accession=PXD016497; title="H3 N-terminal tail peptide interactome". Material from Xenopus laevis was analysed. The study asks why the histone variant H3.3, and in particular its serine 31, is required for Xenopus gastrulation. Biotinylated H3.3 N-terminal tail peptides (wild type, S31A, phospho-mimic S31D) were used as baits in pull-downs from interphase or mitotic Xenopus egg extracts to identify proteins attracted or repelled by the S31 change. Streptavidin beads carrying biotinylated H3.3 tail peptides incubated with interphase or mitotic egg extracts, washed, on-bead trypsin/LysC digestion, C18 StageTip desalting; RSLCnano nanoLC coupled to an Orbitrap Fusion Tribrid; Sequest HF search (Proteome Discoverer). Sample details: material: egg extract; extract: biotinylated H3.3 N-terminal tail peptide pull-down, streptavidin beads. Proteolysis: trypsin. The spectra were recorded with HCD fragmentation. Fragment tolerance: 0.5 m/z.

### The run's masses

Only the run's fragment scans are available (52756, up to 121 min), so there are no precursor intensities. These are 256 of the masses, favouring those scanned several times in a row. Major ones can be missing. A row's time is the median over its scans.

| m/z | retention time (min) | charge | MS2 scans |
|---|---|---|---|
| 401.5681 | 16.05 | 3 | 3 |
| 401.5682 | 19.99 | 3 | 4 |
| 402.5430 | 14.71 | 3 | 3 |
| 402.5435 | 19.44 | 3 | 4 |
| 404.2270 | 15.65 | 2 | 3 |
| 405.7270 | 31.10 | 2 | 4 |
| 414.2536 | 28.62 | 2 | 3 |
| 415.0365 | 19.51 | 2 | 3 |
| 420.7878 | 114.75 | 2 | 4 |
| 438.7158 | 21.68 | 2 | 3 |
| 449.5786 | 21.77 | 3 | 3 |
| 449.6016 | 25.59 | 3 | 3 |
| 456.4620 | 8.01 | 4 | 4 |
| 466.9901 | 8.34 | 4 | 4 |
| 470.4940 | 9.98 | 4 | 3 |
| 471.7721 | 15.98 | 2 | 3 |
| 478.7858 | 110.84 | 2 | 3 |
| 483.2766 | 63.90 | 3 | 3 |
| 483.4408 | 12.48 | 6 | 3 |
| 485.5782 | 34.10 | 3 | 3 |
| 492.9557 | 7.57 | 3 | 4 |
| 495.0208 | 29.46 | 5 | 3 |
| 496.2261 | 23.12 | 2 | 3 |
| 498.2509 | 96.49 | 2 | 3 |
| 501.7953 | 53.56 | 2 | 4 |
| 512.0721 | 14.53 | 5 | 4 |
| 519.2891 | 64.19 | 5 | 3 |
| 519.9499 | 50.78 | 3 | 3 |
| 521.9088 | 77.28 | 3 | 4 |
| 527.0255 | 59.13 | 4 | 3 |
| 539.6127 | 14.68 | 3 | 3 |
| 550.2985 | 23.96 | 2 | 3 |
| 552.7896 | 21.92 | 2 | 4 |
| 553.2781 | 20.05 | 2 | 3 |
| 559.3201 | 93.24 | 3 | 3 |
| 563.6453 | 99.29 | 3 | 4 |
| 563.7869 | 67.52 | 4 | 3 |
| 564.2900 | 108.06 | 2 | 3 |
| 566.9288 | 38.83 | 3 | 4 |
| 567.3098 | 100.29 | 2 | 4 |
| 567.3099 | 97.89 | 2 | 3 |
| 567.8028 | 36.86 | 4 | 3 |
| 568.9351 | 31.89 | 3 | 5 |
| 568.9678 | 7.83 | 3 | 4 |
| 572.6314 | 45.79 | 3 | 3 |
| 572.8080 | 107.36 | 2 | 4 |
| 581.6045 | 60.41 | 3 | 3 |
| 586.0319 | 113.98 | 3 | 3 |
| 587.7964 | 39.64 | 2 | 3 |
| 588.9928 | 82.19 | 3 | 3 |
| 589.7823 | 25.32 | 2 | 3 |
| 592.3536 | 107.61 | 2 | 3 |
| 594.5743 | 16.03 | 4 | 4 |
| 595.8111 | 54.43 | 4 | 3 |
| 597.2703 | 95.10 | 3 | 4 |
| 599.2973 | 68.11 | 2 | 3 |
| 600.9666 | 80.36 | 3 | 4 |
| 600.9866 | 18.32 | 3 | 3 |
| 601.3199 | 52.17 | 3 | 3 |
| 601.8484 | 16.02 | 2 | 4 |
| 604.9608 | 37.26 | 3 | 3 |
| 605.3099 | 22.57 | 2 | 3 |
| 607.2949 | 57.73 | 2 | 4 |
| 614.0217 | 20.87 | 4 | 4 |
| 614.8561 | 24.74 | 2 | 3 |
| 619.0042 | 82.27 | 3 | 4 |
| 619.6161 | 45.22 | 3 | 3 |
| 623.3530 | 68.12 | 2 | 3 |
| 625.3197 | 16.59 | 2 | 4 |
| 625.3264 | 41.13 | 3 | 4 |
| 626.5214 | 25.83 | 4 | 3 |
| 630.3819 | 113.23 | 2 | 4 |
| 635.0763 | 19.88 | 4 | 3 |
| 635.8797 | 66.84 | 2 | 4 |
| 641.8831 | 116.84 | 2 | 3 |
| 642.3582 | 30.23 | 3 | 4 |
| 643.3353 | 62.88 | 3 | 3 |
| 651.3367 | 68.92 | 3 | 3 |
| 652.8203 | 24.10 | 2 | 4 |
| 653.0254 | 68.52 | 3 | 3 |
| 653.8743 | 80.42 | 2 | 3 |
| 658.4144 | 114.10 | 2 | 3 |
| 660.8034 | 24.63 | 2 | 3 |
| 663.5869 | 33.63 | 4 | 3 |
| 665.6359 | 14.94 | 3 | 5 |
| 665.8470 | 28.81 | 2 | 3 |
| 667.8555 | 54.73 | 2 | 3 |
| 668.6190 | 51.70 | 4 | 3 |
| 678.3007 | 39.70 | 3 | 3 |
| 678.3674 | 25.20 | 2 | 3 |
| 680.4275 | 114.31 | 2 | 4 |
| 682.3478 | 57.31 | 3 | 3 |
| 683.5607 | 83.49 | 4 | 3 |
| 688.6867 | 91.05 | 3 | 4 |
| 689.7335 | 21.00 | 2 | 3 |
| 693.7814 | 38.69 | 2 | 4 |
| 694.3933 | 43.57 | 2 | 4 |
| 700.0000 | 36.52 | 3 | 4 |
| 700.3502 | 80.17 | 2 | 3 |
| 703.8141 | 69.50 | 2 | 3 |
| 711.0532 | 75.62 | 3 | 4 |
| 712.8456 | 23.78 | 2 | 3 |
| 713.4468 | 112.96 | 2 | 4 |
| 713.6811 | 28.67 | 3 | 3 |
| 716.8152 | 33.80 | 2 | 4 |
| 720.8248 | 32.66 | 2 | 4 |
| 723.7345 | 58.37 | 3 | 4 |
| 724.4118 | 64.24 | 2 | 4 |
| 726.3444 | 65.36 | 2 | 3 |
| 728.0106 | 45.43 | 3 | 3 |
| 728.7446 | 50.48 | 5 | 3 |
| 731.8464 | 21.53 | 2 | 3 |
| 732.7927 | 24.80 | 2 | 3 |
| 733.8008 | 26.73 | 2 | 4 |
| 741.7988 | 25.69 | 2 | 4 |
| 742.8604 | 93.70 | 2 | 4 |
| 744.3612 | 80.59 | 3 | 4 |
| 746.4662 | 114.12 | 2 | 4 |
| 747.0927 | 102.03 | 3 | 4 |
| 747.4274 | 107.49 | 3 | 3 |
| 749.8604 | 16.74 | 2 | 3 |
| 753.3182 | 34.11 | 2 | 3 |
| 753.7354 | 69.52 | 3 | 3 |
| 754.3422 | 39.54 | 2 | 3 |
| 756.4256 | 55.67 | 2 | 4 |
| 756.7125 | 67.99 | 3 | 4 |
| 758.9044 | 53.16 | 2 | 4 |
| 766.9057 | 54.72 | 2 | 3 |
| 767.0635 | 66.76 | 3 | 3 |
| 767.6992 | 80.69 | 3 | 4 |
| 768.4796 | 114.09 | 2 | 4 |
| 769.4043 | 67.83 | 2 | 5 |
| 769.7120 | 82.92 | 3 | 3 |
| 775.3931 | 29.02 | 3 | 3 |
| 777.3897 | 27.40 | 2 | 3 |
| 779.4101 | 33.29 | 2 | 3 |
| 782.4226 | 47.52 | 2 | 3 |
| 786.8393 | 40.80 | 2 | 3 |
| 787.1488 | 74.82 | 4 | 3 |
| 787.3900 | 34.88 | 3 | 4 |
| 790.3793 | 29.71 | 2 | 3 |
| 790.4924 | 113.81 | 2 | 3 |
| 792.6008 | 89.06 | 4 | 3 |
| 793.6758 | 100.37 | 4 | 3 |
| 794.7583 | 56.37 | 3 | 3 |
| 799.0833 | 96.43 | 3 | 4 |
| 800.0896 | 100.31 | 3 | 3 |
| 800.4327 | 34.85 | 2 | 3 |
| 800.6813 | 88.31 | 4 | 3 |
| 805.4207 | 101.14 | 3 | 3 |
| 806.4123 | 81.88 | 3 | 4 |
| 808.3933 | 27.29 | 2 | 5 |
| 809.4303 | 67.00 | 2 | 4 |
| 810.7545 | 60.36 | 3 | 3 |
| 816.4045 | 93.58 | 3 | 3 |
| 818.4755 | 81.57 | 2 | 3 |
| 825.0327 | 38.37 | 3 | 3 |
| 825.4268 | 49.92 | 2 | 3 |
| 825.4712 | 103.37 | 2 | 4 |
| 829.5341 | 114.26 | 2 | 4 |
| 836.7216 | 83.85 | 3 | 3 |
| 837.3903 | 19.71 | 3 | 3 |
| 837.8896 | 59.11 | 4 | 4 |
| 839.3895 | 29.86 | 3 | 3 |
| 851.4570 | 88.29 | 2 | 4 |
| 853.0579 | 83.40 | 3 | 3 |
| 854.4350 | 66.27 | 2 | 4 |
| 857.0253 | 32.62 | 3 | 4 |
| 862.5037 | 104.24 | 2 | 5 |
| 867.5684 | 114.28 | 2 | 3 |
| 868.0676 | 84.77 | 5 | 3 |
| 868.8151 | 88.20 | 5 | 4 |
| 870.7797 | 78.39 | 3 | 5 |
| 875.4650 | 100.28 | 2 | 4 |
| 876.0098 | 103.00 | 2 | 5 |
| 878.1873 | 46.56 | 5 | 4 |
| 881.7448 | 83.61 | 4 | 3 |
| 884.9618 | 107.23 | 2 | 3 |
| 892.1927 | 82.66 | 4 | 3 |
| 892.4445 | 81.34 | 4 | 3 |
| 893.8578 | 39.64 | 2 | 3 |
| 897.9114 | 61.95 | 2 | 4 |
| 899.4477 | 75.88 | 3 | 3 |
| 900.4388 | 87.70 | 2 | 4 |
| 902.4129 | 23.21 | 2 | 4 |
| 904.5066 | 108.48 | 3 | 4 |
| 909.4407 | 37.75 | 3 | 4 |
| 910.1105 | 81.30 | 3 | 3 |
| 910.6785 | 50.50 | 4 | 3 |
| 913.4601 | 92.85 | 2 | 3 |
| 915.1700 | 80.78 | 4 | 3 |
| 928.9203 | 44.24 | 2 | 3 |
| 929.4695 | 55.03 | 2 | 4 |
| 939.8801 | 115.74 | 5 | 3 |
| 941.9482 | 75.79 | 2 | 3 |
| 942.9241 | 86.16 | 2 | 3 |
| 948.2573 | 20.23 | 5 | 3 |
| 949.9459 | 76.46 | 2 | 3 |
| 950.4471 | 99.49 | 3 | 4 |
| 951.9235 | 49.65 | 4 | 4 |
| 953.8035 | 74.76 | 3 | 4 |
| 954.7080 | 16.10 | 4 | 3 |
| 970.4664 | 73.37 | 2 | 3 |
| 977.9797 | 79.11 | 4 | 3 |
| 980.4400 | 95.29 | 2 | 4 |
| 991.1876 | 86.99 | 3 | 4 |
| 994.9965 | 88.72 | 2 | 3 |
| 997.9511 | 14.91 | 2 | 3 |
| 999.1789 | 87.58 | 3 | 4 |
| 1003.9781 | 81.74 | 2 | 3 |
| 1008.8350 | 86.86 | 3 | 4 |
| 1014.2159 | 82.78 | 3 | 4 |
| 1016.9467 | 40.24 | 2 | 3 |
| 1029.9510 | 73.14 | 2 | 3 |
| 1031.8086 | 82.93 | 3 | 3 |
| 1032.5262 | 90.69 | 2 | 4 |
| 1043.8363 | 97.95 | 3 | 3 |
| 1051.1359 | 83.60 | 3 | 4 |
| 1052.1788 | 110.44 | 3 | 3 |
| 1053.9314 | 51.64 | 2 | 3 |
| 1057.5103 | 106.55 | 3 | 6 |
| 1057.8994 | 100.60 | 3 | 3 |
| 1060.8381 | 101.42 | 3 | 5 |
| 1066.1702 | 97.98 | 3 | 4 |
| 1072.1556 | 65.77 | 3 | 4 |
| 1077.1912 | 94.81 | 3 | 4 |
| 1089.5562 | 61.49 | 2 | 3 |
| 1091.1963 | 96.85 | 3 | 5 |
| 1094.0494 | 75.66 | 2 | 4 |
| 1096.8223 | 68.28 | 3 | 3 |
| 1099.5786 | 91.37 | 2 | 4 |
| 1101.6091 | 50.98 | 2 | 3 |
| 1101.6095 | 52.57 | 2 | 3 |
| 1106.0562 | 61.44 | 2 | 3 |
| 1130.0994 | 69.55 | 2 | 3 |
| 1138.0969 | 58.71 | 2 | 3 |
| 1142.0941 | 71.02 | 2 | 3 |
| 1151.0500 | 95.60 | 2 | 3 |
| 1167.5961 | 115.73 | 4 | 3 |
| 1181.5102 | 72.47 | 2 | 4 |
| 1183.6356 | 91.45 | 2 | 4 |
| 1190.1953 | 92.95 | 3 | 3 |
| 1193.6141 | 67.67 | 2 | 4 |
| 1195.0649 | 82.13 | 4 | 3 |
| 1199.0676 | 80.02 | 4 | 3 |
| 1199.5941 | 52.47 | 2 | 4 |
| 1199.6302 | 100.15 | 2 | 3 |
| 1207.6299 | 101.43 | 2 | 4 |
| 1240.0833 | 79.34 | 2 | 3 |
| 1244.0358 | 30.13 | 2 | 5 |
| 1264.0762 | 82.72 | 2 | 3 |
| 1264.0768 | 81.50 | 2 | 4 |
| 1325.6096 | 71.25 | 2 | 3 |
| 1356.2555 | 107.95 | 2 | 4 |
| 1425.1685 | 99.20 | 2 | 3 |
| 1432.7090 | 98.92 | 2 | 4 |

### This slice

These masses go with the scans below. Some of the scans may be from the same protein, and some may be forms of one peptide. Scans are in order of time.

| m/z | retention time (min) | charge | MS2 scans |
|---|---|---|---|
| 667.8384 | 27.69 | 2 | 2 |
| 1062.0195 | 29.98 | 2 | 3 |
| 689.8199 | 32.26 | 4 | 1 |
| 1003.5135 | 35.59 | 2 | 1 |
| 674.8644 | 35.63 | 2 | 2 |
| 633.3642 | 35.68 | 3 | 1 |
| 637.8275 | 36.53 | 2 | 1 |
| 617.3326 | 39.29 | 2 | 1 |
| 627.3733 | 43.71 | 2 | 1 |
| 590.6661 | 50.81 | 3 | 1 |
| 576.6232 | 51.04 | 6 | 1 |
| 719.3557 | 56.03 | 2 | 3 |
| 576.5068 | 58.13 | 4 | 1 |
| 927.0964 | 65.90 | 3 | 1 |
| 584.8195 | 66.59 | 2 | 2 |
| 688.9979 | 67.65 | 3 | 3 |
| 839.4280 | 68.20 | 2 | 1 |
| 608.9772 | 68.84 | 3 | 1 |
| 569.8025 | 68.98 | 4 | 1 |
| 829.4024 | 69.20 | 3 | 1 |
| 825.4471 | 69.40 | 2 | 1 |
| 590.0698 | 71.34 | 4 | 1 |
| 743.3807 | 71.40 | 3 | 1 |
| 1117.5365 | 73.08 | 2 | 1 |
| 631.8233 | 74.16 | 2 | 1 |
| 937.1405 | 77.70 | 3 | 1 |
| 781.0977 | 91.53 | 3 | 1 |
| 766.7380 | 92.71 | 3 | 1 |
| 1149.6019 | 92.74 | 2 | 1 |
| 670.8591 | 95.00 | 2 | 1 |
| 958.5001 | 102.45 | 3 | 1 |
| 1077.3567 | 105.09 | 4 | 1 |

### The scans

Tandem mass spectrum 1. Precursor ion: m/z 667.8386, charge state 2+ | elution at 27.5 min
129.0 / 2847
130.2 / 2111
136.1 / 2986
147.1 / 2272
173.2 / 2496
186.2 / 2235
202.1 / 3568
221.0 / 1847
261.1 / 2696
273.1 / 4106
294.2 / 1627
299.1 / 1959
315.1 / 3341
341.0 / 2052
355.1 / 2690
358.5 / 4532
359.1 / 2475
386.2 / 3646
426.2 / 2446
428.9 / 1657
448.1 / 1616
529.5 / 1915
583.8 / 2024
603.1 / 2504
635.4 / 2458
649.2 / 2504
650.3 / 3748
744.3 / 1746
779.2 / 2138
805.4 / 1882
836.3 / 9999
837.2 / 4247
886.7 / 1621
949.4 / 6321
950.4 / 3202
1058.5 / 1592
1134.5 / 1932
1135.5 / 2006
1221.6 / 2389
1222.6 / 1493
Ranked matches:
1) ISNALGENFQNK (0.99)
Fragment matches:
m/z 129.0: y1-H2O
m/z 147.1: y1
m/z 173.2: a2
m/z 261.1: y2
m/z 315.1: b3
m/z 386.2: b4
m/z 650.3: y5
m/z 779.2: y6
m/z 836.3: y7
m/z 837.2: y7 isotope
m/z 949.4: y8
m/z 950.4: y8 isotope
m/z 1134.5: y10
m/z 1221.6: y11
m/z 1222.6: y11 isotope

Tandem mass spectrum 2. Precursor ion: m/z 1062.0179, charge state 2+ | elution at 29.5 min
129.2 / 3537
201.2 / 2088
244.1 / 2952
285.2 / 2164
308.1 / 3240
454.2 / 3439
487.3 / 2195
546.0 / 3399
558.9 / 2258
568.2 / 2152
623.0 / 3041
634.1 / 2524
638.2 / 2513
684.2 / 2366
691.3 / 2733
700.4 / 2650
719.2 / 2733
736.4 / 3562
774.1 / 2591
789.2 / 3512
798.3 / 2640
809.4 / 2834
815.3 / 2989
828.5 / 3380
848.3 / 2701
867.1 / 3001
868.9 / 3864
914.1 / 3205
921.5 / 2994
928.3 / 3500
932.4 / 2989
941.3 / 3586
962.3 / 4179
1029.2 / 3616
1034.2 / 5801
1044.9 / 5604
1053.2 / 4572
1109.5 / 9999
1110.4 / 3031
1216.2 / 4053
Ranked matches:
1) KVNVKDEAVSLAEGDELC(triox)R (0.35)
Fragment matches:
m/z 308.1: y2-H2O
m/z 568.2: y4
m/z 684.2: b6
m/z 1053.2: precursor-H2O++

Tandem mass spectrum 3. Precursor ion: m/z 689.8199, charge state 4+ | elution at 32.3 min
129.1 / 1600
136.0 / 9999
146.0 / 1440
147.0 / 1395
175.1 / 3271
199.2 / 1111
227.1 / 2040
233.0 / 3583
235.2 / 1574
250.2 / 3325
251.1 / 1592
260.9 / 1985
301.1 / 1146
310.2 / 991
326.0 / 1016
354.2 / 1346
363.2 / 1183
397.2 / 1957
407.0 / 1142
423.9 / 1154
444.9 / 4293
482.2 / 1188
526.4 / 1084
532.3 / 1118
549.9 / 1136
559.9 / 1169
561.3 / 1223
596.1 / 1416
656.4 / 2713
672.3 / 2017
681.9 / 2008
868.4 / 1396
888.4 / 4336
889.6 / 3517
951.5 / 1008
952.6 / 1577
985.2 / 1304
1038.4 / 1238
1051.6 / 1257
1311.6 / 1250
Ranked matches:
1) NYQNDGYPHQPMPYYPQQKPYK (0.90)
Fragment matches:
m/z 129.1: y1-H2O
m/z 136.0: immonium Y
m/z 147.0: y1
m/z 250.2: a2
m/z 310.2: y2
m/z 444.9: y7++
m/z 526.4: y8++
m/z 656.4: y10++
m/z 888.4: y7
m/z 951.5: y15++
m/z 1038.4: b17-H2O++
m/z 1051.6: y8
m/z 1311.6: y10

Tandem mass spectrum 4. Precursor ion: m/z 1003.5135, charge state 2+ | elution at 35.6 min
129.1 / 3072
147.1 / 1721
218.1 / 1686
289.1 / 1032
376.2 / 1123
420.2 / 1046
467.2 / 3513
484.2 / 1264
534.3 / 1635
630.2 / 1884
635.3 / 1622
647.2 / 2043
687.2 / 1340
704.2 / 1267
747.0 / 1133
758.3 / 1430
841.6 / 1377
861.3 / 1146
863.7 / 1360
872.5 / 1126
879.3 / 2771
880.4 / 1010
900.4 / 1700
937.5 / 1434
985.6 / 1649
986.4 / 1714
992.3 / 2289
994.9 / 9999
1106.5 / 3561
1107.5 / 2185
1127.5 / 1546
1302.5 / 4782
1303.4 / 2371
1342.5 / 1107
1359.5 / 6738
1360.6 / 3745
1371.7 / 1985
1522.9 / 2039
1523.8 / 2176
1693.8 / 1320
Ranked matches:
1) KALGNYGPVNIEDTTGSAAK (0.99)
Fragment matches:
m/z 129.1: y1-H2O
m/z 147.1: y1
m/z 218.1: y2
m/z 289.1: y3
m/z 376.2: y4
m/z 467.2: b5-NH3
m/z 484.2: b5
m/z 534.3: y6
m/z 630.2: b6-NH3
m/z 635.3: y7
m/z 647.2: b6
m/z 687.2: b7-NH3
m/z 704.2: b7
m/z 861.3: y9-H2O
m/z 872.5: a9
m/z 879.3: y9
m/z 880.4: y9 isotope
m/z 900.4: b9
m/z 986.4: a10
m/z 992.3: y10
m/z 1106.5: y11
m/z 1107.5: y11 isotope
m/z 1127.5: b11
m/z 1302.5: y13
m/z 1303.4: y13 isotope
m/z 1342.5: y14-NH3
m/z 1359.5: y14
m/z 1360.6: y14 isotope
m/z 1371.7: b13
m/z 1522.9: y15
m/z 1523.8: y15 isotope
m/z 1693.8: y17

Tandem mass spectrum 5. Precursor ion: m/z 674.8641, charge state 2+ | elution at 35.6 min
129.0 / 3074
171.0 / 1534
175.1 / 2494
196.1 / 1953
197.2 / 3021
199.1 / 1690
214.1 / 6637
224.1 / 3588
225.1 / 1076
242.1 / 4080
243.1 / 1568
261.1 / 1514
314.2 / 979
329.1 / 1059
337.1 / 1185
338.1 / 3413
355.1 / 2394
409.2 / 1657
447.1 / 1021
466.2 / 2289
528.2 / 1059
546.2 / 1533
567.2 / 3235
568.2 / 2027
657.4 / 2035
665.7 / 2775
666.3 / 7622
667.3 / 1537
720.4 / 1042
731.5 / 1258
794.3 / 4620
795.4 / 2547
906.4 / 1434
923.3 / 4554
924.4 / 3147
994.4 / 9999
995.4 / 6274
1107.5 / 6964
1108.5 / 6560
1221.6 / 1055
Ranked matches:
1) QLIAEQVTYQR (0.99)
Fragment matches:
m/z 175.1: y1
m/z 214.1: a2
m/z 224.1: b2-H2O
m/z 242.1: b2
m/z 337.1: b3-H2O
m/z 338.1: b3-NH3
m/z 355.1: b3
m/z 409.2: b4-NH3
m/z 466.2: y3
m/z 567.2: y4
m/z 665.7: precursor-H2O++
m/z 666.3: y5
m/z 667.3: y5 isotope
m/z 794.3: y6
m/z 795.4: y6 isotope
m/z 906.4: y7-NH3
m/z 923.3: y7
m/z 924.4: y7 isotope
m/z 994.4: y8
m/z 995.4: y8 isotope
m/z 1107.5: y9

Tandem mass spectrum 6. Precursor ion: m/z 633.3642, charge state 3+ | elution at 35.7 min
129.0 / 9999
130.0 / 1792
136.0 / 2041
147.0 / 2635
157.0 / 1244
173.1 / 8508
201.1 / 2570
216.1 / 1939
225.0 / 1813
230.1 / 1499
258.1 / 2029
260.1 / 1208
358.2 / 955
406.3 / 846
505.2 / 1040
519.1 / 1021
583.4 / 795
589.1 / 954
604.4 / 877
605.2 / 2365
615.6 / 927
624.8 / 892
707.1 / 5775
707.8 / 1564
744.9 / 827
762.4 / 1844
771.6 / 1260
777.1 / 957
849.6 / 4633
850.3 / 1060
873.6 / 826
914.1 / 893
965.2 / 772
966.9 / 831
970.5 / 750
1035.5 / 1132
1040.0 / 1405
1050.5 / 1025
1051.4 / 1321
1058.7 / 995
Ranked matches:
1) TVGVEPAADGKGVIVVMKK (0.99)
Fragment matches:
m/z 129.0: y1-H2O
m/z 147.0: y1
m/z 173.1: a2
m/z 201.1: b2
m/z 230.1: a3
m/z 258.1: b3
m/z 406.3: y3
m/z 505.2: y4
m/z 583.4: b6
m/z 604.4: y5
m/z 707.1: y14++
m/z 762.4: y15-H2O++
m/z 771.6: y15++
m/z 849.6: y17++
m/z 873.6: y8
m/z 1058.7: y10

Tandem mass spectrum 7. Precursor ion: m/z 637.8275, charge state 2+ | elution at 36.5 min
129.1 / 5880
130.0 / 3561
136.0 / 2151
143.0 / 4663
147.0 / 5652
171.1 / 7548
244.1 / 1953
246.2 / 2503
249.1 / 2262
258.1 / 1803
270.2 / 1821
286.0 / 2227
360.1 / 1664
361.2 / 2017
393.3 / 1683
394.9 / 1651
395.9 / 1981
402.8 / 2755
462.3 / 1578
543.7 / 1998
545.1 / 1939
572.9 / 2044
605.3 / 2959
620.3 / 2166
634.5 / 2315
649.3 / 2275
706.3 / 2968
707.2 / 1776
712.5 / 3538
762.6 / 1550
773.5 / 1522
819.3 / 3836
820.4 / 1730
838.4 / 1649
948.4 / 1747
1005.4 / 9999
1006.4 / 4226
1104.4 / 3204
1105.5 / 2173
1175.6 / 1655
Ranked matches:
1) VAVGELTDEDVK (0.99)
Fragment matches:
m/z 129.1: y1-H2O
m/z 143.0: a2
m/z 147.0: y1
m/z 171.1: b2
m/z 246.2: y2
m/z 270.2: b3
m/z 361.2: y3
m/z 543.7: y10-H2O++
m/z 605.3: y5
m/z 706.3: y6
m/z 707.2: y6 isotope
m/z 819.3: y7
m/z 820.4: y7 isotope
m/z 948.4: y8
m/z 1005.4: y9
m/z 1006.4: y9 isotope
m/z 1104.4: y10
m/z 1105.5: y10 isotope
m/z 1175.6: y11

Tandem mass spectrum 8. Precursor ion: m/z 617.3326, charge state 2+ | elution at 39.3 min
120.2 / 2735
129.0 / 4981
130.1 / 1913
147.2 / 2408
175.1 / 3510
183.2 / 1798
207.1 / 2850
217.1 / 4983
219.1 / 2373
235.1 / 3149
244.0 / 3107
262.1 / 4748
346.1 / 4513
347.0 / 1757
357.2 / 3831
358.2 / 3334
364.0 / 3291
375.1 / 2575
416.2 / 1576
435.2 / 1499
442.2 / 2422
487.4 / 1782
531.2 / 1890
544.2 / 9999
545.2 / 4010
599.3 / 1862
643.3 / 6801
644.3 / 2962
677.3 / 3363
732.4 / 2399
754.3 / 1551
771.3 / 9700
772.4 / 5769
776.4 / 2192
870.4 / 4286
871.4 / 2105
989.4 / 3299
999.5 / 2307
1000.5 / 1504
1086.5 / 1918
Ranked matches:
1) FSEVQVGALQR (0.99)
Fragment matches:
m/z 175.1: y1
m/z 207.1: a2
m/z 217.1: b2-H2O
m/z 235.1: b2
m/z 346.1: b3-H2O
m/z 364.0: b3
m/z 416.2: y3
m/z 435.2: a4
m/z 487.4: y4
m/z 544.2: y5
m/z 545.2: y5 isotope
m/z 643.3: y6
m/z 644.3: y6 isotope
m/z 754.3: y7-NH3
m/z 771.3: y7
m/z 772.4: y7 isotope
m/z 870.4: y8
m/z 871.4: y8 isotope
m/z 999.5: y9
m/z 1000.5: y9 isotope
m/z 1086.5: y10

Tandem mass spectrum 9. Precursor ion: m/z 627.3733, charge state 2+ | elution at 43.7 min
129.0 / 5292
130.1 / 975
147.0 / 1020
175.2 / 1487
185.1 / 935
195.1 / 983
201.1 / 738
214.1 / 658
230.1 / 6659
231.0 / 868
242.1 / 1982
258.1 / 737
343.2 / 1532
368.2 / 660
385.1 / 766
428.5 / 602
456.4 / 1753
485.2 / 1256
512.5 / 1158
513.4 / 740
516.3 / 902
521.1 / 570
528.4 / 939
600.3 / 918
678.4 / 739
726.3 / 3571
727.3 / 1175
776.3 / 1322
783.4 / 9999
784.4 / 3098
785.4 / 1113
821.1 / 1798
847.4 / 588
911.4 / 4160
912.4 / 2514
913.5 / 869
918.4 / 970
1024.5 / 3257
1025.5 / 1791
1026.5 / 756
Ranked matches:
1) TQLKGPIMPIR (0.99)
Fragment matches:
m/z 175.2: y1
m/z 230.1: b2
m/z 343.2: b3
m/z 368.2: y3-NH3
m/z 385.1: y3
m/z 456.4: y8++
m/z 516.3: y4
m/z 528.4: b5
m/z 726.3: y6
m/z 727.3: y6 isotope
m/z 783.4: y7
m/z 784.4: y7 isotope
m/z 911.4: y8
m/z 912.4: y8 isotope
m/z 1024.5: y9
m/z 1025.5: y9 isotope

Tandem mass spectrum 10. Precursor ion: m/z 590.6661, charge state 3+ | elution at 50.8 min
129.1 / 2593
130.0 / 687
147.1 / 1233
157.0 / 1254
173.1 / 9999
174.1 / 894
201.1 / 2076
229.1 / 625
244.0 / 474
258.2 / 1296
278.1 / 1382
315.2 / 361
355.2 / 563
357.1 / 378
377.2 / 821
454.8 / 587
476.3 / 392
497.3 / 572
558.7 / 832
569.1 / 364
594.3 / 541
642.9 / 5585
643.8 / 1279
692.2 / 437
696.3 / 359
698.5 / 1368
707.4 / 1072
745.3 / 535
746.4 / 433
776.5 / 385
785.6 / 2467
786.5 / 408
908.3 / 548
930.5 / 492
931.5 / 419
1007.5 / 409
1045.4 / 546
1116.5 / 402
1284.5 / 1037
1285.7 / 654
Against scan 6, the neutral mass is about 128.09 Da lighter. Recurring here: scan 6's b2, b3 and y1. Moved by the same mass: that scan's y3 to 278.1 (y2 here), y4 to 377.2 (y3 here), y5 to 476.3 (y4 here), y8 to 745.3 (y7 here), y10 to 930.5 (y9 here).
Ranked matches:
1) TVGVEPAADGKGVIVVMK (0.99)
Fragment matches:
m/z 129.1: y1-H2O
m/z 147.1: y1
m/z 173.1: a2
m/z 201.1: b2
m/z 258.2: b3
m/z 278.1: y2
m/z 357.1: b4
m/z 377.2: y3
m/z 476.3: y4
m/z 558.7: y11++
m/z 594.3: y12++
m/z 642.9: y13++
m/z 698.5: y14-H2O++
m/z 707.4: y14++
m/z 745.3: y7
m/z 776.5: y16-H2O++
m/z 785.6: y16++
m/z 930.5: y9
m/z 1007.5: b11-H2O
m/z 1045.4: y10
m/z 1116.5: y11
m/z 1284.5: y13
m/z 1285.7: y13 isotope

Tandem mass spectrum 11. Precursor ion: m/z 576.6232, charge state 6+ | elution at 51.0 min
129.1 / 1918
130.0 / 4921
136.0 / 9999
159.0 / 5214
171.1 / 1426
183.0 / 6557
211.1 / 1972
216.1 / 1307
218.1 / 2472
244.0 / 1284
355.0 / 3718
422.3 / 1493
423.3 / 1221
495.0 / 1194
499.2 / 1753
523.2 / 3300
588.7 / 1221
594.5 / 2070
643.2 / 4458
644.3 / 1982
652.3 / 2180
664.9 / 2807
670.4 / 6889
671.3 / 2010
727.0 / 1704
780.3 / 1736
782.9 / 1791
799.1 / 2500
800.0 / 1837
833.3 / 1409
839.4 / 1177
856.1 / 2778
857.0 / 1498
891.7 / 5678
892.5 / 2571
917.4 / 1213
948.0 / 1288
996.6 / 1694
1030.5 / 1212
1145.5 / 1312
Ranked matches: unassigned

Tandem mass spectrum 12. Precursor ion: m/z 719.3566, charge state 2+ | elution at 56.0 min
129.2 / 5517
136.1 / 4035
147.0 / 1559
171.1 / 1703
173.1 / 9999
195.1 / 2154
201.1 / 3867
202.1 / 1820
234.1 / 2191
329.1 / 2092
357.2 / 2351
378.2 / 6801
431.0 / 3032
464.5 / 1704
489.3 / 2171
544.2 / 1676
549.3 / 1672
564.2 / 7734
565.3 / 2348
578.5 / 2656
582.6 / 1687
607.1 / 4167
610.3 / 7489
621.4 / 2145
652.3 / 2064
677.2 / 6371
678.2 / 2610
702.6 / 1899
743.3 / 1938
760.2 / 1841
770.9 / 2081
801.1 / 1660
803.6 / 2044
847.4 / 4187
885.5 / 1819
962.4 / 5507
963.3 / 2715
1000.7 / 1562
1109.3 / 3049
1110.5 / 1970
Ranked matches:
1) SIQM(ox)DGLLWGSSK (0.99)
Fragment matches:
m/z 147.0: y1
m/z 173.1: a2
m/z 201.1: b2
m/z 234.1: y2
m/z 329.1: b3
m/z 378.2: y4
m/z 564.2: y5
m/z 565.3: y5 isotope
m/z 677.2: y6
m/z 678.2: y6 isotope
m/z 743.3: b7-H2O
m/z 847.4: y8
m/z 962.4: y9
m/z 963.3: y9 isotope
m/z 1109.3: y10
m/z 1110.5: y10 isotope

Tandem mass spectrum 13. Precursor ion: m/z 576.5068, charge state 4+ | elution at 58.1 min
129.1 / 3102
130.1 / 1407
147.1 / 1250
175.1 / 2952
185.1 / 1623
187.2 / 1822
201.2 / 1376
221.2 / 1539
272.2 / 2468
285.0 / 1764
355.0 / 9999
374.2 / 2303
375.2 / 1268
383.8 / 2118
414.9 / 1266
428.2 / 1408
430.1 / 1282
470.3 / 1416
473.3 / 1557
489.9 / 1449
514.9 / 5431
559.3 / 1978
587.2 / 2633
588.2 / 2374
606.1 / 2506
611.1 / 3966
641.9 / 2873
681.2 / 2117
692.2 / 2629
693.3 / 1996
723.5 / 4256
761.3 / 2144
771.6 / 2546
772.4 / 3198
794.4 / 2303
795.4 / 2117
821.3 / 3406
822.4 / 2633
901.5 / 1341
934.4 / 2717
Ranked matches:
1) QEECPKSPGKDPSGCEEQQAR (0.90)
Fragment matches:
m/z 175.1: y1
m/z 374.2: y3
m/z 587.2: b5
m/z 692.2: b13++
m/z 772.4: b15++
m/z 901.5: b17++

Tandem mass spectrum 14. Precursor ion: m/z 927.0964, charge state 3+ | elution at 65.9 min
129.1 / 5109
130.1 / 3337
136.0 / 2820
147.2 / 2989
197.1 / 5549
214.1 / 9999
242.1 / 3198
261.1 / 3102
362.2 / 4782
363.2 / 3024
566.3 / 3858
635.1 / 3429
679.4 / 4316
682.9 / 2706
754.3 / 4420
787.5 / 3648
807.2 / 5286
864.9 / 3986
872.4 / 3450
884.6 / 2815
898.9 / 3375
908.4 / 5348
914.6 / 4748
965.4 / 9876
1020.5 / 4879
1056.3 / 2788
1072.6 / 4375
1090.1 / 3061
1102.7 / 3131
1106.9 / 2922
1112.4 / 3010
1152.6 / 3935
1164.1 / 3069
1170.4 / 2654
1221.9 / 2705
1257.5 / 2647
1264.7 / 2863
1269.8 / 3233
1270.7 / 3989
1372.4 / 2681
Ranked matches:
1) QLPDKWQHDLFDSGFGTGAGMETGGK (0.90)
Fragment matches:
m/z 129.1: y1-H2O
m/z 147.2: y1
m/z 214.1: a2
m/z 242.1: b2
m/z 261.1: y3
m/z 362.2: y4
m/z 679.4: y7
m/z 884.6: y25+++
m/z 898.9: b15-H2O++
m/z 908.4: y10
m/z 965.4: y11
m/z 1112.4: y12
m/z 1269.8: y24++

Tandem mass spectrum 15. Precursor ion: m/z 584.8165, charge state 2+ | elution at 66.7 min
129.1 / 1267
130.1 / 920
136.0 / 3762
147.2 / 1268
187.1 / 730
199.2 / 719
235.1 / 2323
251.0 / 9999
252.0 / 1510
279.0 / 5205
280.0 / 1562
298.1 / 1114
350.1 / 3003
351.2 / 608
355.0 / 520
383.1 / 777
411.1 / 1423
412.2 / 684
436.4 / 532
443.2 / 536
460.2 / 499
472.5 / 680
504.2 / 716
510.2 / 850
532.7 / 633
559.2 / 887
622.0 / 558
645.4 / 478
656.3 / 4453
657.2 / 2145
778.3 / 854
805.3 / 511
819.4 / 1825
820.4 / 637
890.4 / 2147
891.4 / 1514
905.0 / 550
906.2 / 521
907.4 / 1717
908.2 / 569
Ranked matches:
1) DYAYPSLLVK (0.99)
Fragment matches:
m/z 129.1: y1-H2O
m/z 136.0: immonium Y
m/z 147.2: y1
m/z 251.0: a2
m/z 279.0: b2
m/z 350.1: b3
m/z 351.2: b3 isotope
m/z 472.5: y4
m/z 559.2: y5
m/z 656.3: y6
m/z 657.2: y6 isotope
m/z 819.4: y7
m/z 820.4: y7 isotope
m/z 890.4: y8
m/z 891.4: y8 isotope

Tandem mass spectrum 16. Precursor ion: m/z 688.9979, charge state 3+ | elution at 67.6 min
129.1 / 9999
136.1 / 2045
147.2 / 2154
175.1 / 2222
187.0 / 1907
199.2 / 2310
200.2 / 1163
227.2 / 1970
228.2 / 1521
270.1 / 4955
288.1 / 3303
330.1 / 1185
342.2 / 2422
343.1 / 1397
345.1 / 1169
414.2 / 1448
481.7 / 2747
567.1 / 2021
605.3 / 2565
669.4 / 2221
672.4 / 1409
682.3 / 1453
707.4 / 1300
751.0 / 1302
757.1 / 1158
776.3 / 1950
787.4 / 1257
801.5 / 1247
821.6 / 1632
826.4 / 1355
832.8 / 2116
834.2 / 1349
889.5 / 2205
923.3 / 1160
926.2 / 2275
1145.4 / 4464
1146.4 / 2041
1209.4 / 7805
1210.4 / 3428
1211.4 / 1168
Ranked matches:
1) SSILLDVKPWDDETDM(ox)GK (0.99)
Fragment matches:
m/z 129.1: y1-H2O
m/z 147.2: y1
m/z 175.1: b2
m/z 187.0: y2-NH3
m/z 270.1: b3-H2O
m/z 288.1: b3
m/z 567.1: y5
m/z 605.3: y10++
m/z 669.4: y11++
m/z 776.3: y13++
m/z 832.8: y14++
m/z 889.5: y15++
m/z 926.2: y8
m/z 1209.4: y10
m/z 1210.4: y10 isotope

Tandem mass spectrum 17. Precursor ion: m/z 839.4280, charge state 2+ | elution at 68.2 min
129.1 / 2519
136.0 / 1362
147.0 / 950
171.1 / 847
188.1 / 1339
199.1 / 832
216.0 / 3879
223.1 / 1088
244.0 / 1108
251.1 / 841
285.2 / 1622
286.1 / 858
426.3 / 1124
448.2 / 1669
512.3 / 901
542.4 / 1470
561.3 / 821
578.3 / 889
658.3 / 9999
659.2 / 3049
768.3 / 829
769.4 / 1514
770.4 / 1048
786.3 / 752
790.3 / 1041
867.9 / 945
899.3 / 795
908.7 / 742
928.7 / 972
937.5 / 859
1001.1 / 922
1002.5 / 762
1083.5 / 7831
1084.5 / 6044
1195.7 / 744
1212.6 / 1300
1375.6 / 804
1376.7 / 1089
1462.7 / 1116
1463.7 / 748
Ranked matches:
1) NTSYEPSIQPPFGLK (0.99)
Fragment matches:
m/z 129.1: y1-H2O
m/z 136.0: immonium Y
m/z 147.0: y1
m/z 188.1: a2
m/z 199.1: b2-NH3
m/z 216.0: b2
m/z 285.2: b3-H2O
m/z 448.2: b4-H2O
m/z 542.4: y10++
m/z 561.3: y5
m/z 658.3: y6
m/z 659.2: y6 isotope
m/z 769.4: y7-NH3
m/z 786.3: y7
m/z 899.3: y8
m/z 1002.5: b9-H2O
m/z 1083.5: y10
m/z 1084.5: y10 isotope
m/z 1195.7: y11-NH3
m/z 1212.6: y11
m/z 1375.6: y12
m/z 1462.7: y13
m/z 1463.7: y13 isotope

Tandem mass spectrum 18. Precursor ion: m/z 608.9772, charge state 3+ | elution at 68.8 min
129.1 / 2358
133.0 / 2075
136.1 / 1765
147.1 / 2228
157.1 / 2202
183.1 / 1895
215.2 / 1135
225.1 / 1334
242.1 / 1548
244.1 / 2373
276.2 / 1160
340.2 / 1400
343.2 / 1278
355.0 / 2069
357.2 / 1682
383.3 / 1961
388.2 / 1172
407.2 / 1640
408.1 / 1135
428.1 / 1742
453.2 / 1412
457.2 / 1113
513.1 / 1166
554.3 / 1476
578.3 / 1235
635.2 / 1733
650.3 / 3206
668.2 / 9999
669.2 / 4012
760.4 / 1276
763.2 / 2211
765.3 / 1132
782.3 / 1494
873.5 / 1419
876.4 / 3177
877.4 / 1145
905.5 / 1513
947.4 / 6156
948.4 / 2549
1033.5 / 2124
Ranked matches:
1) SHDITNPLALQDLMEK (0.99)
Fragment matches:
m/z 129.1: y1-H2O
m/z 147.1: y1
m/z 225.1: b2
m/z 276.2: y2
m/z 340.2: b3
m/z 383.3: b7++
m/z 407.2: y3
m/z 453.2: b4
m/z 554.3: b5
m/z 635.2: y5
m/z 650.3: b6-H2O
m/z 668.2: b6
m/z 669.2: b6 isotope
m/z 763.2: y6
m/z 765.3: b7
m/z 876.4: y7
m/z 877.4: y7 isotope
m/z 947.4: y8
m/z 948.4: y8 isotope

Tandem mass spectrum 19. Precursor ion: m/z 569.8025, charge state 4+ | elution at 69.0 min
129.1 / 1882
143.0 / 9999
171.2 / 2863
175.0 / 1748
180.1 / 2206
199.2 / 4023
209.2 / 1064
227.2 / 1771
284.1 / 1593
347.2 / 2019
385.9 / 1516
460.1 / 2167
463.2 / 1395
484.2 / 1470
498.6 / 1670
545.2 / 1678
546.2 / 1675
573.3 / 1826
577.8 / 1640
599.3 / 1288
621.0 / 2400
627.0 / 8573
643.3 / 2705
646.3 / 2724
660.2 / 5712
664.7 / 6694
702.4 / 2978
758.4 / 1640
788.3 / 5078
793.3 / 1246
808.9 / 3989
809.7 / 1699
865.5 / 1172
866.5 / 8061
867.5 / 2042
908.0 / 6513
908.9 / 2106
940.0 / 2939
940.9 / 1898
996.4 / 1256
Ranked matches: none found

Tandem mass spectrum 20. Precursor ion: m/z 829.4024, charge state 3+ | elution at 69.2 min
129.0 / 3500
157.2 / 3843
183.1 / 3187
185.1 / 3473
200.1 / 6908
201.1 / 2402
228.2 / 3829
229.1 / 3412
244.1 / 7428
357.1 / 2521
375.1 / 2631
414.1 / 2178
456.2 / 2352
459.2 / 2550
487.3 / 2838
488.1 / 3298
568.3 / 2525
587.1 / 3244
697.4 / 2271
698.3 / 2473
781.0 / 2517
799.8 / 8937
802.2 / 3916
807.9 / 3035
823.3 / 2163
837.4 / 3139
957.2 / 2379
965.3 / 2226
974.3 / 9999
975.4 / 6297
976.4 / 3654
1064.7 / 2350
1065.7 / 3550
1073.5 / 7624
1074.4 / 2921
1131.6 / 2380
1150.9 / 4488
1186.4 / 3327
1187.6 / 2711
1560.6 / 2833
Ranked matches:
1) QVIDQMVIDEELVGDGHNYSPK (0.90)
Fragment matches:
m/z 129.0: y1-H2O
m/z 200.1: a2
m/z 228.2: b2
m/z 244.1: y2
m/z 456.2: b4
m/z 459.2: y8++
m/z 697.4: b6-H2O
m/z 698.3: b6-NH3 or b12-H2O++
m/z 802.2: y7
m/z 823.3: precursor-H2O+++
m/z 837.4: y15++
m/z 957.2: y9-NH3
m/z 974.3: y9
m/z 975.4: y9 isotope
m/z 1064.7: y19-H2O++ or y19-NH3++
m/z 1073.5: y10
m/z 1074.4: y10 isotope
m/z 1186.4: y11
m/z 1187.6: y11 isotope

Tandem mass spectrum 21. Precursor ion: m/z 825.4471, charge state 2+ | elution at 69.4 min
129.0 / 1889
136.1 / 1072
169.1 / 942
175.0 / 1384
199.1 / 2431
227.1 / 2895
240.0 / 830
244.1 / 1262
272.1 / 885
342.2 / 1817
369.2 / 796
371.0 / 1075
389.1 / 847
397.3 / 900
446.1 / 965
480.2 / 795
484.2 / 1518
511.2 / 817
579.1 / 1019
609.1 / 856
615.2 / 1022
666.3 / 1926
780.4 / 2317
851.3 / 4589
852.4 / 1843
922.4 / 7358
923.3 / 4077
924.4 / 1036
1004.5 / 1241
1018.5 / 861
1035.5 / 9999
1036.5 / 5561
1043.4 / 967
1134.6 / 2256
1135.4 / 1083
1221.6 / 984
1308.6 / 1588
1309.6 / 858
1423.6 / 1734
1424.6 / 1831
Ranked matches:
1) LLDSSVIAANGYTLGR (0.99)
Fragment matches:
m/z 136.1: immonium Y
m/z 175.0: y1
m/z 199.1: a2
m/z 227.1: b2
m/z 342.2: b3
m/z 446.1: y4
m/z 609.1: y5
m/z 615.2: b6
m/z 666.3: y6
m/z 780.4: y7
m/z 851.3: y8
m/z 922.4: y9
m/z 923.3: y9 isotope
m/z 1018.5: y10-NH3
m/z 1035.5: y10
m/z 1036.5: y10 isotope
m/z 1134.6: y11
m/z 1135.4: y11 isotope
m/z 1221.6: y12
m/z 1308.6: y13
m/z 1309.6: y13 isotope
m/z 1423.6: y14
m/z 1424.6: y14 isotope

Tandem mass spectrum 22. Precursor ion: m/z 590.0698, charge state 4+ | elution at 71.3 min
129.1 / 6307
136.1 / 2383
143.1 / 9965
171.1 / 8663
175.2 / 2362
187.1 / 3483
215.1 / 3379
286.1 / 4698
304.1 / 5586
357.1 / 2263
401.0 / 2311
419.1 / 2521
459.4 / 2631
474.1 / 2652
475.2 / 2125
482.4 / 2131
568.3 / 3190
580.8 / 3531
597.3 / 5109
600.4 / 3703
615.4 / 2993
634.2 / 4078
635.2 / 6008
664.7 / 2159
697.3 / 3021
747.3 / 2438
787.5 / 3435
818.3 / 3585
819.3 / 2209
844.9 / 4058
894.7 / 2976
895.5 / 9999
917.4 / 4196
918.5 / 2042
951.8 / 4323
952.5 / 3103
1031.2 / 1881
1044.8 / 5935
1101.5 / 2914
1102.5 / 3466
Ranked matches:
1) VAVGELTDEDVKAIVALSKDER (0.99)
Fragment matches:
m/z 143.1: a2
m/z 171.1: b2
m/z 175.2: y1
m/z 304.1: y2
m/z 401.0: y3-H2O
m/z 419.1: y3
m/z 459.4: y8++
m/z 615.4: y11++
m/z 634.2: y5
m/z 664.7: y12++ or b13++
m/z 747.3: y6
m/z 818.3: y7
m/z 819.3: y7 isotope
m/z 844.9: y15++
m/z 894.7: y16++
m/z 917.4: y8
m/z 918.5: y8 isotope
m/z 951.8: y17++
m/z 1044.8: y19++
m/z 1101.5: y10

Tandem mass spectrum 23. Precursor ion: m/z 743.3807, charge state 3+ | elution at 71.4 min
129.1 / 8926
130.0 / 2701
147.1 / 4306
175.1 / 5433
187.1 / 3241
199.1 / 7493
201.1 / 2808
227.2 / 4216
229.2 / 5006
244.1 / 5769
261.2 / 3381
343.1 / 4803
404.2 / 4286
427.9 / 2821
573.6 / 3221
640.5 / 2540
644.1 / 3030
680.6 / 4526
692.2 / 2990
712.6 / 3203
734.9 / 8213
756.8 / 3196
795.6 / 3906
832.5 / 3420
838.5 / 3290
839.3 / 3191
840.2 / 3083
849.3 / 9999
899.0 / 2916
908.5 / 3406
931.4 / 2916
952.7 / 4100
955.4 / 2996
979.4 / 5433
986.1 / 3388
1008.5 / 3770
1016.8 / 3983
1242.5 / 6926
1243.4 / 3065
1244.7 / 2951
Ranked matches:
1) FGNIVPMNLPHATAQDVTFR (0.90)
Fragment matches:
m/z 175.1: y1
m/z 573.6: y10++
m/z 849.3: y15++
m/z 899.0: y16++
m/z 955.4: y17++
m/z 1008.5: y9
m/z 1242.5: y11
m/z 1243.4: y11 isotope

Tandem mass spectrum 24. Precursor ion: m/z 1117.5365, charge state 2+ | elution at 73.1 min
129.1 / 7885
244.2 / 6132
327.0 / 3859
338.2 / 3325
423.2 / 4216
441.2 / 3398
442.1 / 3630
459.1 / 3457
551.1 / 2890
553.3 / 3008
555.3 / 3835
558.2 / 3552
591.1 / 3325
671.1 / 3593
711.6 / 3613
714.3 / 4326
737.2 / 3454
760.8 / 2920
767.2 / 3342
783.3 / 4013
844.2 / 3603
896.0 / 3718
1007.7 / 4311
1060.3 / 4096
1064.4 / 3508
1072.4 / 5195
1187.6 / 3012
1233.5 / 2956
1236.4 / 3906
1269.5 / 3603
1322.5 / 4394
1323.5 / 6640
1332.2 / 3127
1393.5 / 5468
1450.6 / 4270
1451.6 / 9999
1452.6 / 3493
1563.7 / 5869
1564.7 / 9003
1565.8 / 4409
Ranked matches:
1) VNENTILGASGDYADYQYLK (0.90)
Fragment matches:
m/z 129.1: y1-H2O
m/z 423.2: y3
m/z 551.1: y4
m/z 558.2: b5
m/z 714.3: y5
m/z 760.8: b15++
m/z 1322.5: y11
m/z 1393.5: y12
m/z 1450.6: y13
m/z 1563.7: y14

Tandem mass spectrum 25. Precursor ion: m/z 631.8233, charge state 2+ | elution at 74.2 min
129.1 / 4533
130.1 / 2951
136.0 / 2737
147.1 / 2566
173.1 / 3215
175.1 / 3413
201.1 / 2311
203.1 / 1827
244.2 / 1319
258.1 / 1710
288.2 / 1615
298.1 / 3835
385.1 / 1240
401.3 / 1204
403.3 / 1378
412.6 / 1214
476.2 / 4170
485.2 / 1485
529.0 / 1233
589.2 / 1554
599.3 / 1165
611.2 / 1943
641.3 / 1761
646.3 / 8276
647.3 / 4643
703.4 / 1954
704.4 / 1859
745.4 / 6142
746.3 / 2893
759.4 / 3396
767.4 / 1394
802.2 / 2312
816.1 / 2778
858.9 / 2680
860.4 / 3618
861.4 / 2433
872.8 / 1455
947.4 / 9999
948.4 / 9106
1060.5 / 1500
Ranked matches:
1) DSISDVGIGMLR (0.99)
Fragment matches:
m/z 175.1: y1
m/z 203.1: b2
m/z 288.2: y2
m/z 298.1: b3-H2O
m/z 385.1: b4-H2O
m/z 403.3: b4
m/z 476.2: y4
m/z 589.2: y5
m/z 599.3: b6-H2O
m/z 646.3: y6
m/z 647.3: y6 isotope
m/z 745.4: y7
m/z 746.3: y7 isotope
m/z 860.4: y8
m/z 861.4: y8 isotope
m/z 947.4: y9
m/z 1060.5: y10

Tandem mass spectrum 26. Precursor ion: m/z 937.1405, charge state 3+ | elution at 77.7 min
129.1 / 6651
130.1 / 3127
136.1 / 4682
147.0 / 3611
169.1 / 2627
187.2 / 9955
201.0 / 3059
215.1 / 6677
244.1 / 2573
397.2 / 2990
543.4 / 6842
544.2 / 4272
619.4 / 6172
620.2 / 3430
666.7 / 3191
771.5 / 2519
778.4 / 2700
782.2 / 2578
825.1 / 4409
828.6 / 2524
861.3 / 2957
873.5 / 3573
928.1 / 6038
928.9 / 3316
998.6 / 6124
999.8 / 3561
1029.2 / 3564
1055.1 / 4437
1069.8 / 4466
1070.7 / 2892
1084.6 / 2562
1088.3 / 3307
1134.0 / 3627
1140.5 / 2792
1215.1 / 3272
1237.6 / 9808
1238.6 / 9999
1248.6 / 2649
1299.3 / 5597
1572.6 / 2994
Ranked matches:
1) TLAEEAYFEKDFQPAAGNGNLPSVLK (0.90)
Fragment matches:
m/z 129.1: y1-H2O
m/z 136.1: immonium Y
m/z 147.0: y1
m/z 187.2: a2
m/z 215.1: b2
m/z 397.2: b4-H2O
m/z 543.4: y5
m/z 619.4: y13++
m/z 778.4: b7 or b13-NH3++
m/z 998.6: y10
m/z 1134.0: b21++ or y21++
m/z 1140.5: y12
m/z 1237.6: y13
m/z 1572.6: b13

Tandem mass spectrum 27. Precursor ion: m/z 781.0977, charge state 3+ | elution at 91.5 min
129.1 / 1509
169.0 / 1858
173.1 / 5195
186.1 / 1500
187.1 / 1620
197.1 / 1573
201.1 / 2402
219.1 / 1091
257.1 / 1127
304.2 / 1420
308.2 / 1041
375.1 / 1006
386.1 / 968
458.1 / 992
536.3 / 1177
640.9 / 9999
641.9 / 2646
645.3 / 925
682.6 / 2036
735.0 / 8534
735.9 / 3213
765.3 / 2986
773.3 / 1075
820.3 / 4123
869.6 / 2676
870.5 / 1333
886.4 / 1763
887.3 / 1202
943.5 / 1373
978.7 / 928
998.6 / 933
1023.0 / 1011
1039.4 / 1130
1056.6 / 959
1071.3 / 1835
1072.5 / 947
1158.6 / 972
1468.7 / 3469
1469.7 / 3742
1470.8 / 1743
Ranked matches:
1) TVGQAFVGLPDEAAVLKEDLLR (0.90)
Fragment matches:
m/z 173.1: a2
m/z 201.1: b2
m/z 386.1: b4
m/z 458.1: y12+++
m/z 645.3: y5
m/z 735.0: y13++
m/z 773.3: y6
m/z 820.3: y15++
m/z 869.6: y16++
m/z 886.4: y7
m/z 887.3: y7 isotope
m/z 943.5: y17++
m/z 978.7: y18++
m/z 1039.4: y9-NH3
m/z 1056.6: y9
m/z 1071.3: y20++
m/z 1468.7: y13
m/z 1469.7: y13 isotope

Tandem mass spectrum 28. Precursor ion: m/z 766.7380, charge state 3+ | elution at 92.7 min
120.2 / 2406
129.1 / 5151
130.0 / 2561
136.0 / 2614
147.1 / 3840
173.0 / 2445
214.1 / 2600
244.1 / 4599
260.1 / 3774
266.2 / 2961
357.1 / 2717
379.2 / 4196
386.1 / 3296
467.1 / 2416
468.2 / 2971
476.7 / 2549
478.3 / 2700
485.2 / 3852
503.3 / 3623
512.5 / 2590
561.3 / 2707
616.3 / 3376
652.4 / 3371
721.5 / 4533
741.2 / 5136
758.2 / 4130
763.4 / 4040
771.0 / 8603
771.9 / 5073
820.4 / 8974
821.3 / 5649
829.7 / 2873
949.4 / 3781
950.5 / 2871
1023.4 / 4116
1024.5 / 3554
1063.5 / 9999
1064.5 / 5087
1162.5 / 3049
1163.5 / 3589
Ranked matches:
1) ASLNVSDAPPALVNEGFLQDIK (0.99)
Fragment matches:
m/z 129.1: y1-H2O
m/z 147.1: y1
m/z 244.1: a3
m/z 260.1: y2
m/z 357.1: y3-H2O
m/z 386.1: b4
m/z 468.2: b5-NH3
m/z 476.7: b10++
m/z 485.2: b5
m/z 503.3: y4
m/z 512.5: b11++
m/z 616.3: y5
m/z 758.2: b8
m/z 763.4: y6
m/z 771.0: y14++
m/z 820.4: y7
m/z 821.3: y7 isotope
m/z 949.4: y8
m/z 950.5: y8 isotope
m/z 1023.4: b11
m/z 1063.5: y9
m/z 1064.5: y9 isotope
m/z 1162.5: y10

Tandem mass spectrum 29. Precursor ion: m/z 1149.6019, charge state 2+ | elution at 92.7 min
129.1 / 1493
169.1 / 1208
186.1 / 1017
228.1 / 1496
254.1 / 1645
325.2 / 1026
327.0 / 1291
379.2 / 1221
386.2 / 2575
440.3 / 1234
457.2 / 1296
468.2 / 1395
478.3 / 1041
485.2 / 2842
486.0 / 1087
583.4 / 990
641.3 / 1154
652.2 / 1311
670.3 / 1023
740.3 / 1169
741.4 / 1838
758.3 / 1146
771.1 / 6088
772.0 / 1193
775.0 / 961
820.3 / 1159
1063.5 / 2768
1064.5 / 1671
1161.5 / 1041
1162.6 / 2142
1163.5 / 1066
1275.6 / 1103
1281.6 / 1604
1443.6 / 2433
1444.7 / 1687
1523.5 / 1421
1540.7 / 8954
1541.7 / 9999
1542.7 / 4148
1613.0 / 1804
Same neutral mass as scan 28, at another charge and at about the same time. Shared peaks include that scan's b4, b5, b8, y7, y9, y10 and y14++.
Ranked matches:
1) ASLNVSDAPPALVNEGFLQDIK (0.90)
Fragment matches:
m/z 129.1: y1-H2O
m/z 254.1: b3-H2O
m/z 386.2: b4
m/z 457.2: a5
m/z 468.2: b5-NH3
m/z 485.2: b5
m/z 486.0: b5 isotope
m/z 670.3: b7-NH3
m/z 740.3: b8-H2O
m/z 741.4: b8-NH3
m/z 758.3: b8
m/z 771.1: y14++
m/z 820.3: y7
m/z 1063.5: y9
m/z 1064.5: y9 isotope
m/z 1162.6: y10
m/z 1163.5: y10 isotope
m/z 1275.6: y11
m/z 1443.6: y13
m/z 1444.7: y13 isotope
m/z 1540.7: y14
m/z 1541.7: y14 isotope

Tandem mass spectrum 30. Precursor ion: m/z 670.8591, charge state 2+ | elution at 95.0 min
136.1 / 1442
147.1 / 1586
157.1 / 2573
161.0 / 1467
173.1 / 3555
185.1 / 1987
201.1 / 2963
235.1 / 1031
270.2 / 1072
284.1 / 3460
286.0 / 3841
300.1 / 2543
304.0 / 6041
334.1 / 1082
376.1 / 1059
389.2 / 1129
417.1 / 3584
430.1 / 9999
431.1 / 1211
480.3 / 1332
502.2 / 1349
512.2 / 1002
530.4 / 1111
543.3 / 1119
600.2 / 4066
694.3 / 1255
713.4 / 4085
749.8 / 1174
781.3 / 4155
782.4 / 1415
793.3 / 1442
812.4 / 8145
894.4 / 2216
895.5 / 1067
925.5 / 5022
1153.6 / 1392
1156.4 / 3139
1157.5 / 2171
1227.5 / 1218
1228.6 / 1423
Ranked matches:
1) IADFLSTLEGFK (0.99)
Fragment matches:
m/z 147.1: y1
m/z 157.1: a2
m/z 185.1: b2
m/z 300.1: b3
m/z 334.1: y3-NH3
m/z 480.3: y4
m/z 512.2: y9-H2O++
m/z 543.3: b5-NH3
m/z 694.3: y6
m/z 781.3: y7
m/z 782.4: y7 isotope
m/z 894.4: y8
m/z 895.5: y8 isotope
m/z 1156.4: y10
m/z 1157.5: y10 isotope
m/z 1227.5: y11

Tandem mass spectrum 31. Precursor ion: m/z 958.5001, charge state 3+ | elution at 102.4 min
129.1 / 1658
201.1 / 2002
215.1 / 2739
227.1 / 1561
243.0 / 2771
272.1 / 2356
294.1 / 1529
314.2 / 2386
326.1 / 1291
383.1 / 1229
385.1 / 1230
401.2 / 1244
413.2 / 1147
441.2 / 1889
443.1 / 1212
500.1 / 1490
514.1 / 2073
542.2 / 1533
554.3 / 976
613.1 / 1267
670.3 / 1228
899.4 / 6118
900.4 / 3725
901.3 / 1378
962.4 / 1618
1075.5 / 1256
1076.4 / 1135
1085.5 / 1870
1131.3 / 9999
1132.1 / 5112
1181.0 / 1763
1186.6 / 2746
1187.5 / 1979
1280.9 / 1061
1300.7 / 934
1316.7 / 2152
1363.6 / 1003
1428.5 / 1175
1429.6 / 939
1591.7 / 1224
Ranked matches:
1) LEAEAVPEVSEKYEITSVPTFLFFK (0.99)
Fragment matches:
m/z 215.1: a2
m/z 243.0: b2
m/z 294.1: y2
m/z 314.2: b3
m/z 441.2: y3
m/z 443.1: b4
m/z 514.1: b5
m/z 554.3: y4
m/z 613.1: b6
m/z 899.4: y7
m/z 900.4: y7 isotope
m/z 1085.5: y9
m/z 1131.3: y19++
m/z 1181.0: y20++
m/z 1186.6: y10
m/z 1187.5: y10 isotope
m/z 1280.9: y22++
m/z 1591.7: y13

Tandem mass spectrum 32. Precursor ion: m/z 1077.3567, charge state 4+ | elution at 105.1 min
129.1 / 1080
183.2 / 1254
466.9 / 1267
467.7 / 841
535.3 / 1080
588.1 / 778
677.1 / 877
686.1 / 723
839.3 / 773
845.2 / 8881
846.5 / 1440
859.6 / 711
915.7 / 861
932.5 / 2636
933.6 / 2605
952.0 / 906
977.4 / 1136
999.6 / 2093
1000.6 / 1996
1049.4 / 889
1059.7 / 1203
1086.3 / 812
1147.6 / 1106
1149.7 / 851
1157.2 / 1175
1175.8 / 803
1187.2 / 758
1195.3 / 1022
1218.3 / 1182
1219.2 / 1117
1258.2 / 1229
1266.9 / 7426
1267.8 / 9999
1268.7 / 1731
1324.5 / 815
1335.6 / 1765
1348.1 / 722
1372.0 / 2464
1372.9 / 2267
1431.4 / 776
Ranked matches:
1) ISLSFNSLDPFGTGQPLPPLQVPQQVAQTTVIPPLKKPPR (0.60)
Fragment matches:
m/z 183.2: b2-H2O
m/z 466.9: y8++
m/z 845.2: y23+++
m/z 915.7: y8-NH3
m/z 932.5: y8
m/z 977.4: b9
m/z 999.6: y18++
m/z 1049.4: y19++
m/z 1218.3: y22++
m/z 1266.9: y23++
m/z 1267.8: b24++
m/z 1372.0: y25++

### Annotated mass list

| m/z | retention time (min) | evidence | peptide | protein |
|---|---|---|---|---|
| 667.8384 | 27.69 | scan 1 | ISNALGENFQNK | Protein transport protein Sec31A (A0A974CBZ2) |
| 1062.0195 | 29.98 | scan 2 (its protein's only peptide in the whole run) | KVNVKDEAVSLAEGDELC(triox)R (only a guess) | ankzf1.L, if the peptide is right (rests on one peptide) |
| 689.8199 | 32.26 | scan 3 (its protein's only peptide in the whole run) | NYQNDGYPHQPMPYYPQQKPYK | Maternal B9.15 protein (P40745) (rests on one peptide) |
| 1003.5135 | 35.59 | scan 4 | KALGNYGPVNIEDTTGSAAK | eef1b |
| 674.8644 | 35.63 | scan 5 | QLIAEQVTYQR | mcm2 |
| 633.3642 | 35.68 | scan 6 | TVGVEPAADGKGVIVVMKK | Large ribosomal subunit protein eL28 (A0A974CGN8) |
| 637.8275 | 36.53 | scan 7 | VAVGELTDEDVK | mcm2 |
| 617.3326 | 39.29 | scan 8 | FSEVQVGALQR | Ubiquitin-like modifier-activating enzyme ATG7 (A0A8J1MYJ6) |
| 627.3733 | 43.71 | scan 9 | TQLKGPIMPIR | rpl13.S |
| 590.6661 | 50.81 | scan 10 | TVGVEPAADGKGVIVVMK | Large ribosomal subunit protein eL28 (A0A974CGN8) |
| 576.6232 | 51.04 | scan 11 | no label | - |
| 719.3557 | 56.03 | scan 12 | SIQM(ox)DGLLWGSSK | eef1b |
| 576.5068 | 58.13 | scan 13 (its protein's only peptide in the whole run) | QEECPKSPGKDPSGCEEQQAR | CCHC-type domain-containing protein (A0A974CLX5) (rests on one peptide) |
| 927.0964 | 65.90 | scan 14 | QLPDKWQHDLFDSGFGTGAGMETGGK | alyref-b |
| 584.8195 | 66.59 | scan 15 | DYAYPSLLVK | kif11-b |
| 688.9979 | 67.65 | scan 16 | SSILLDVKPWDDETDM(ox)GK | eef1b |
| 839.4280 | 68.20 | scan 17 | NTSYEPSIQPPFGLK | Protein transport protein Sec31A (A0A974CBZ2) |
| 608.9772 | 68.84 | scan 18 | SHDITNPLALQDLMEK | Protein transport protein Sec31A (A0A974CBZ2) |
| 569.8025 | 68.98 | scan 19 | no label | - |
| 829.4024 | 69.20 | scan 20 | QVIDQMVIDEELVGDGHNYSPK | psmb4 |
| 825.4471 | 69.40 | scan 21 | LLDSSVIAANGYTLGR | zpy1.L |
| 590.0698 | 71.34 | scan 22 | VAVGELTDEDVKAIVALSKDER | mcm2 |
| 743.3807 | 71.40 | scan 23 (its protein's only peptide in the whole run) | FGNIVPMNLPHATAQDVTFR | cyp2j6l.L (rests on one peptide) |
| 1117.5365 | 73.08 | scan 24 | VNENTILGASGDYADYQYLK | psmb4 |
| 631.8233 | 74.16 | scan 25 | DSISDVGIGMLR | agps.L |
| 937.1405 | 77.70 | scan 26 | TLAEEAYFEKDFQPAAGNGNLPSVLK | DNA mismatch repair protein (A0A974HIR2) |
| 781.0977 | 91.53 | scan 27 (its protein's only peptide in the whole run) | TVGQAFVGLPDEAAVLKEDLLR | Uncharacterized protein LOC108708239 (A0A1L8HFH1) (rests on one peptide) |
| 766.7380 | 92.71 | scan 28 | ASLNVSDAPPALVNEGFLQDIK | agps.L |
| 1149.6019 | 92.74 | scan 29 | ASLNVSDAPPALVNEGFLQDIK | agps.L |
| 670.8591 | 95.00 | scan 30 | IADFLSTLEGFK | DNA mismatch repair protein (A0A974HIR2) |
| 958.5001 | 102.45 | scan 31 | LEAEAVPEVSEKYEITSVPTFLFFK | LOC495269 protein (Q5XGR5) |
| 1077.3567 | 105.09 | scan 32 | ISLSFNSLDPFGTGQPLPPLQVPQQVAQTTVIPPLKKPPR (uncertain) | Protein transport protein Sec31A (A0A974CBZ2), if the peptide is right |

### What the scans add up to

- Scans 1, 17 and 18: 3 peptides of Protein transport protein Sec31A (XELAEV_18037117mg, A0A974CBZ2). These scans cover residues 501-512, 707-722 and 798-812 of its 1213 residues. Scan 32 may belong here too.
- Scans 4, 12 and 16: 3 peptides of Elongation factor 1-beta (eef1b, P30151). These scans cover residues 74-93, 142-159 and 166-178 of its 227 residues.
- Scans 5, 7 and 22: 3 peptides of DNA replication licensing factor mcm2 (mcm2, P55861). These scans cover residues 436-457 and 820-830 of its 886 residues.
- Scans 6 and 10: 2 peptides of Large ribosomal subunit protein eL28 (XELAEV_18035949mg, A0A974CGN8). These scans cover residues 80-98 of its 169 residues.
- Scans 20 and 24: 2 peptides of Proteasome subunit beta type-4 (psmb4, P28024). These scans cover residues 68-109 of its 242 residues.
- Scans 25, 28 and 29: 2 peptides of Alkylglycerone-phosphate synthase (agps.L, Q6DFB5). These scans cover residues 117-138 and 598-609 of its 627 residues.
- Scans 26 and 30: 2 peptides of DNA mismatch repair protein (XELAEV_18026119mg, A0A974HIR2). These scans cover residues 615-640 and 835-846 of its 1340 residues.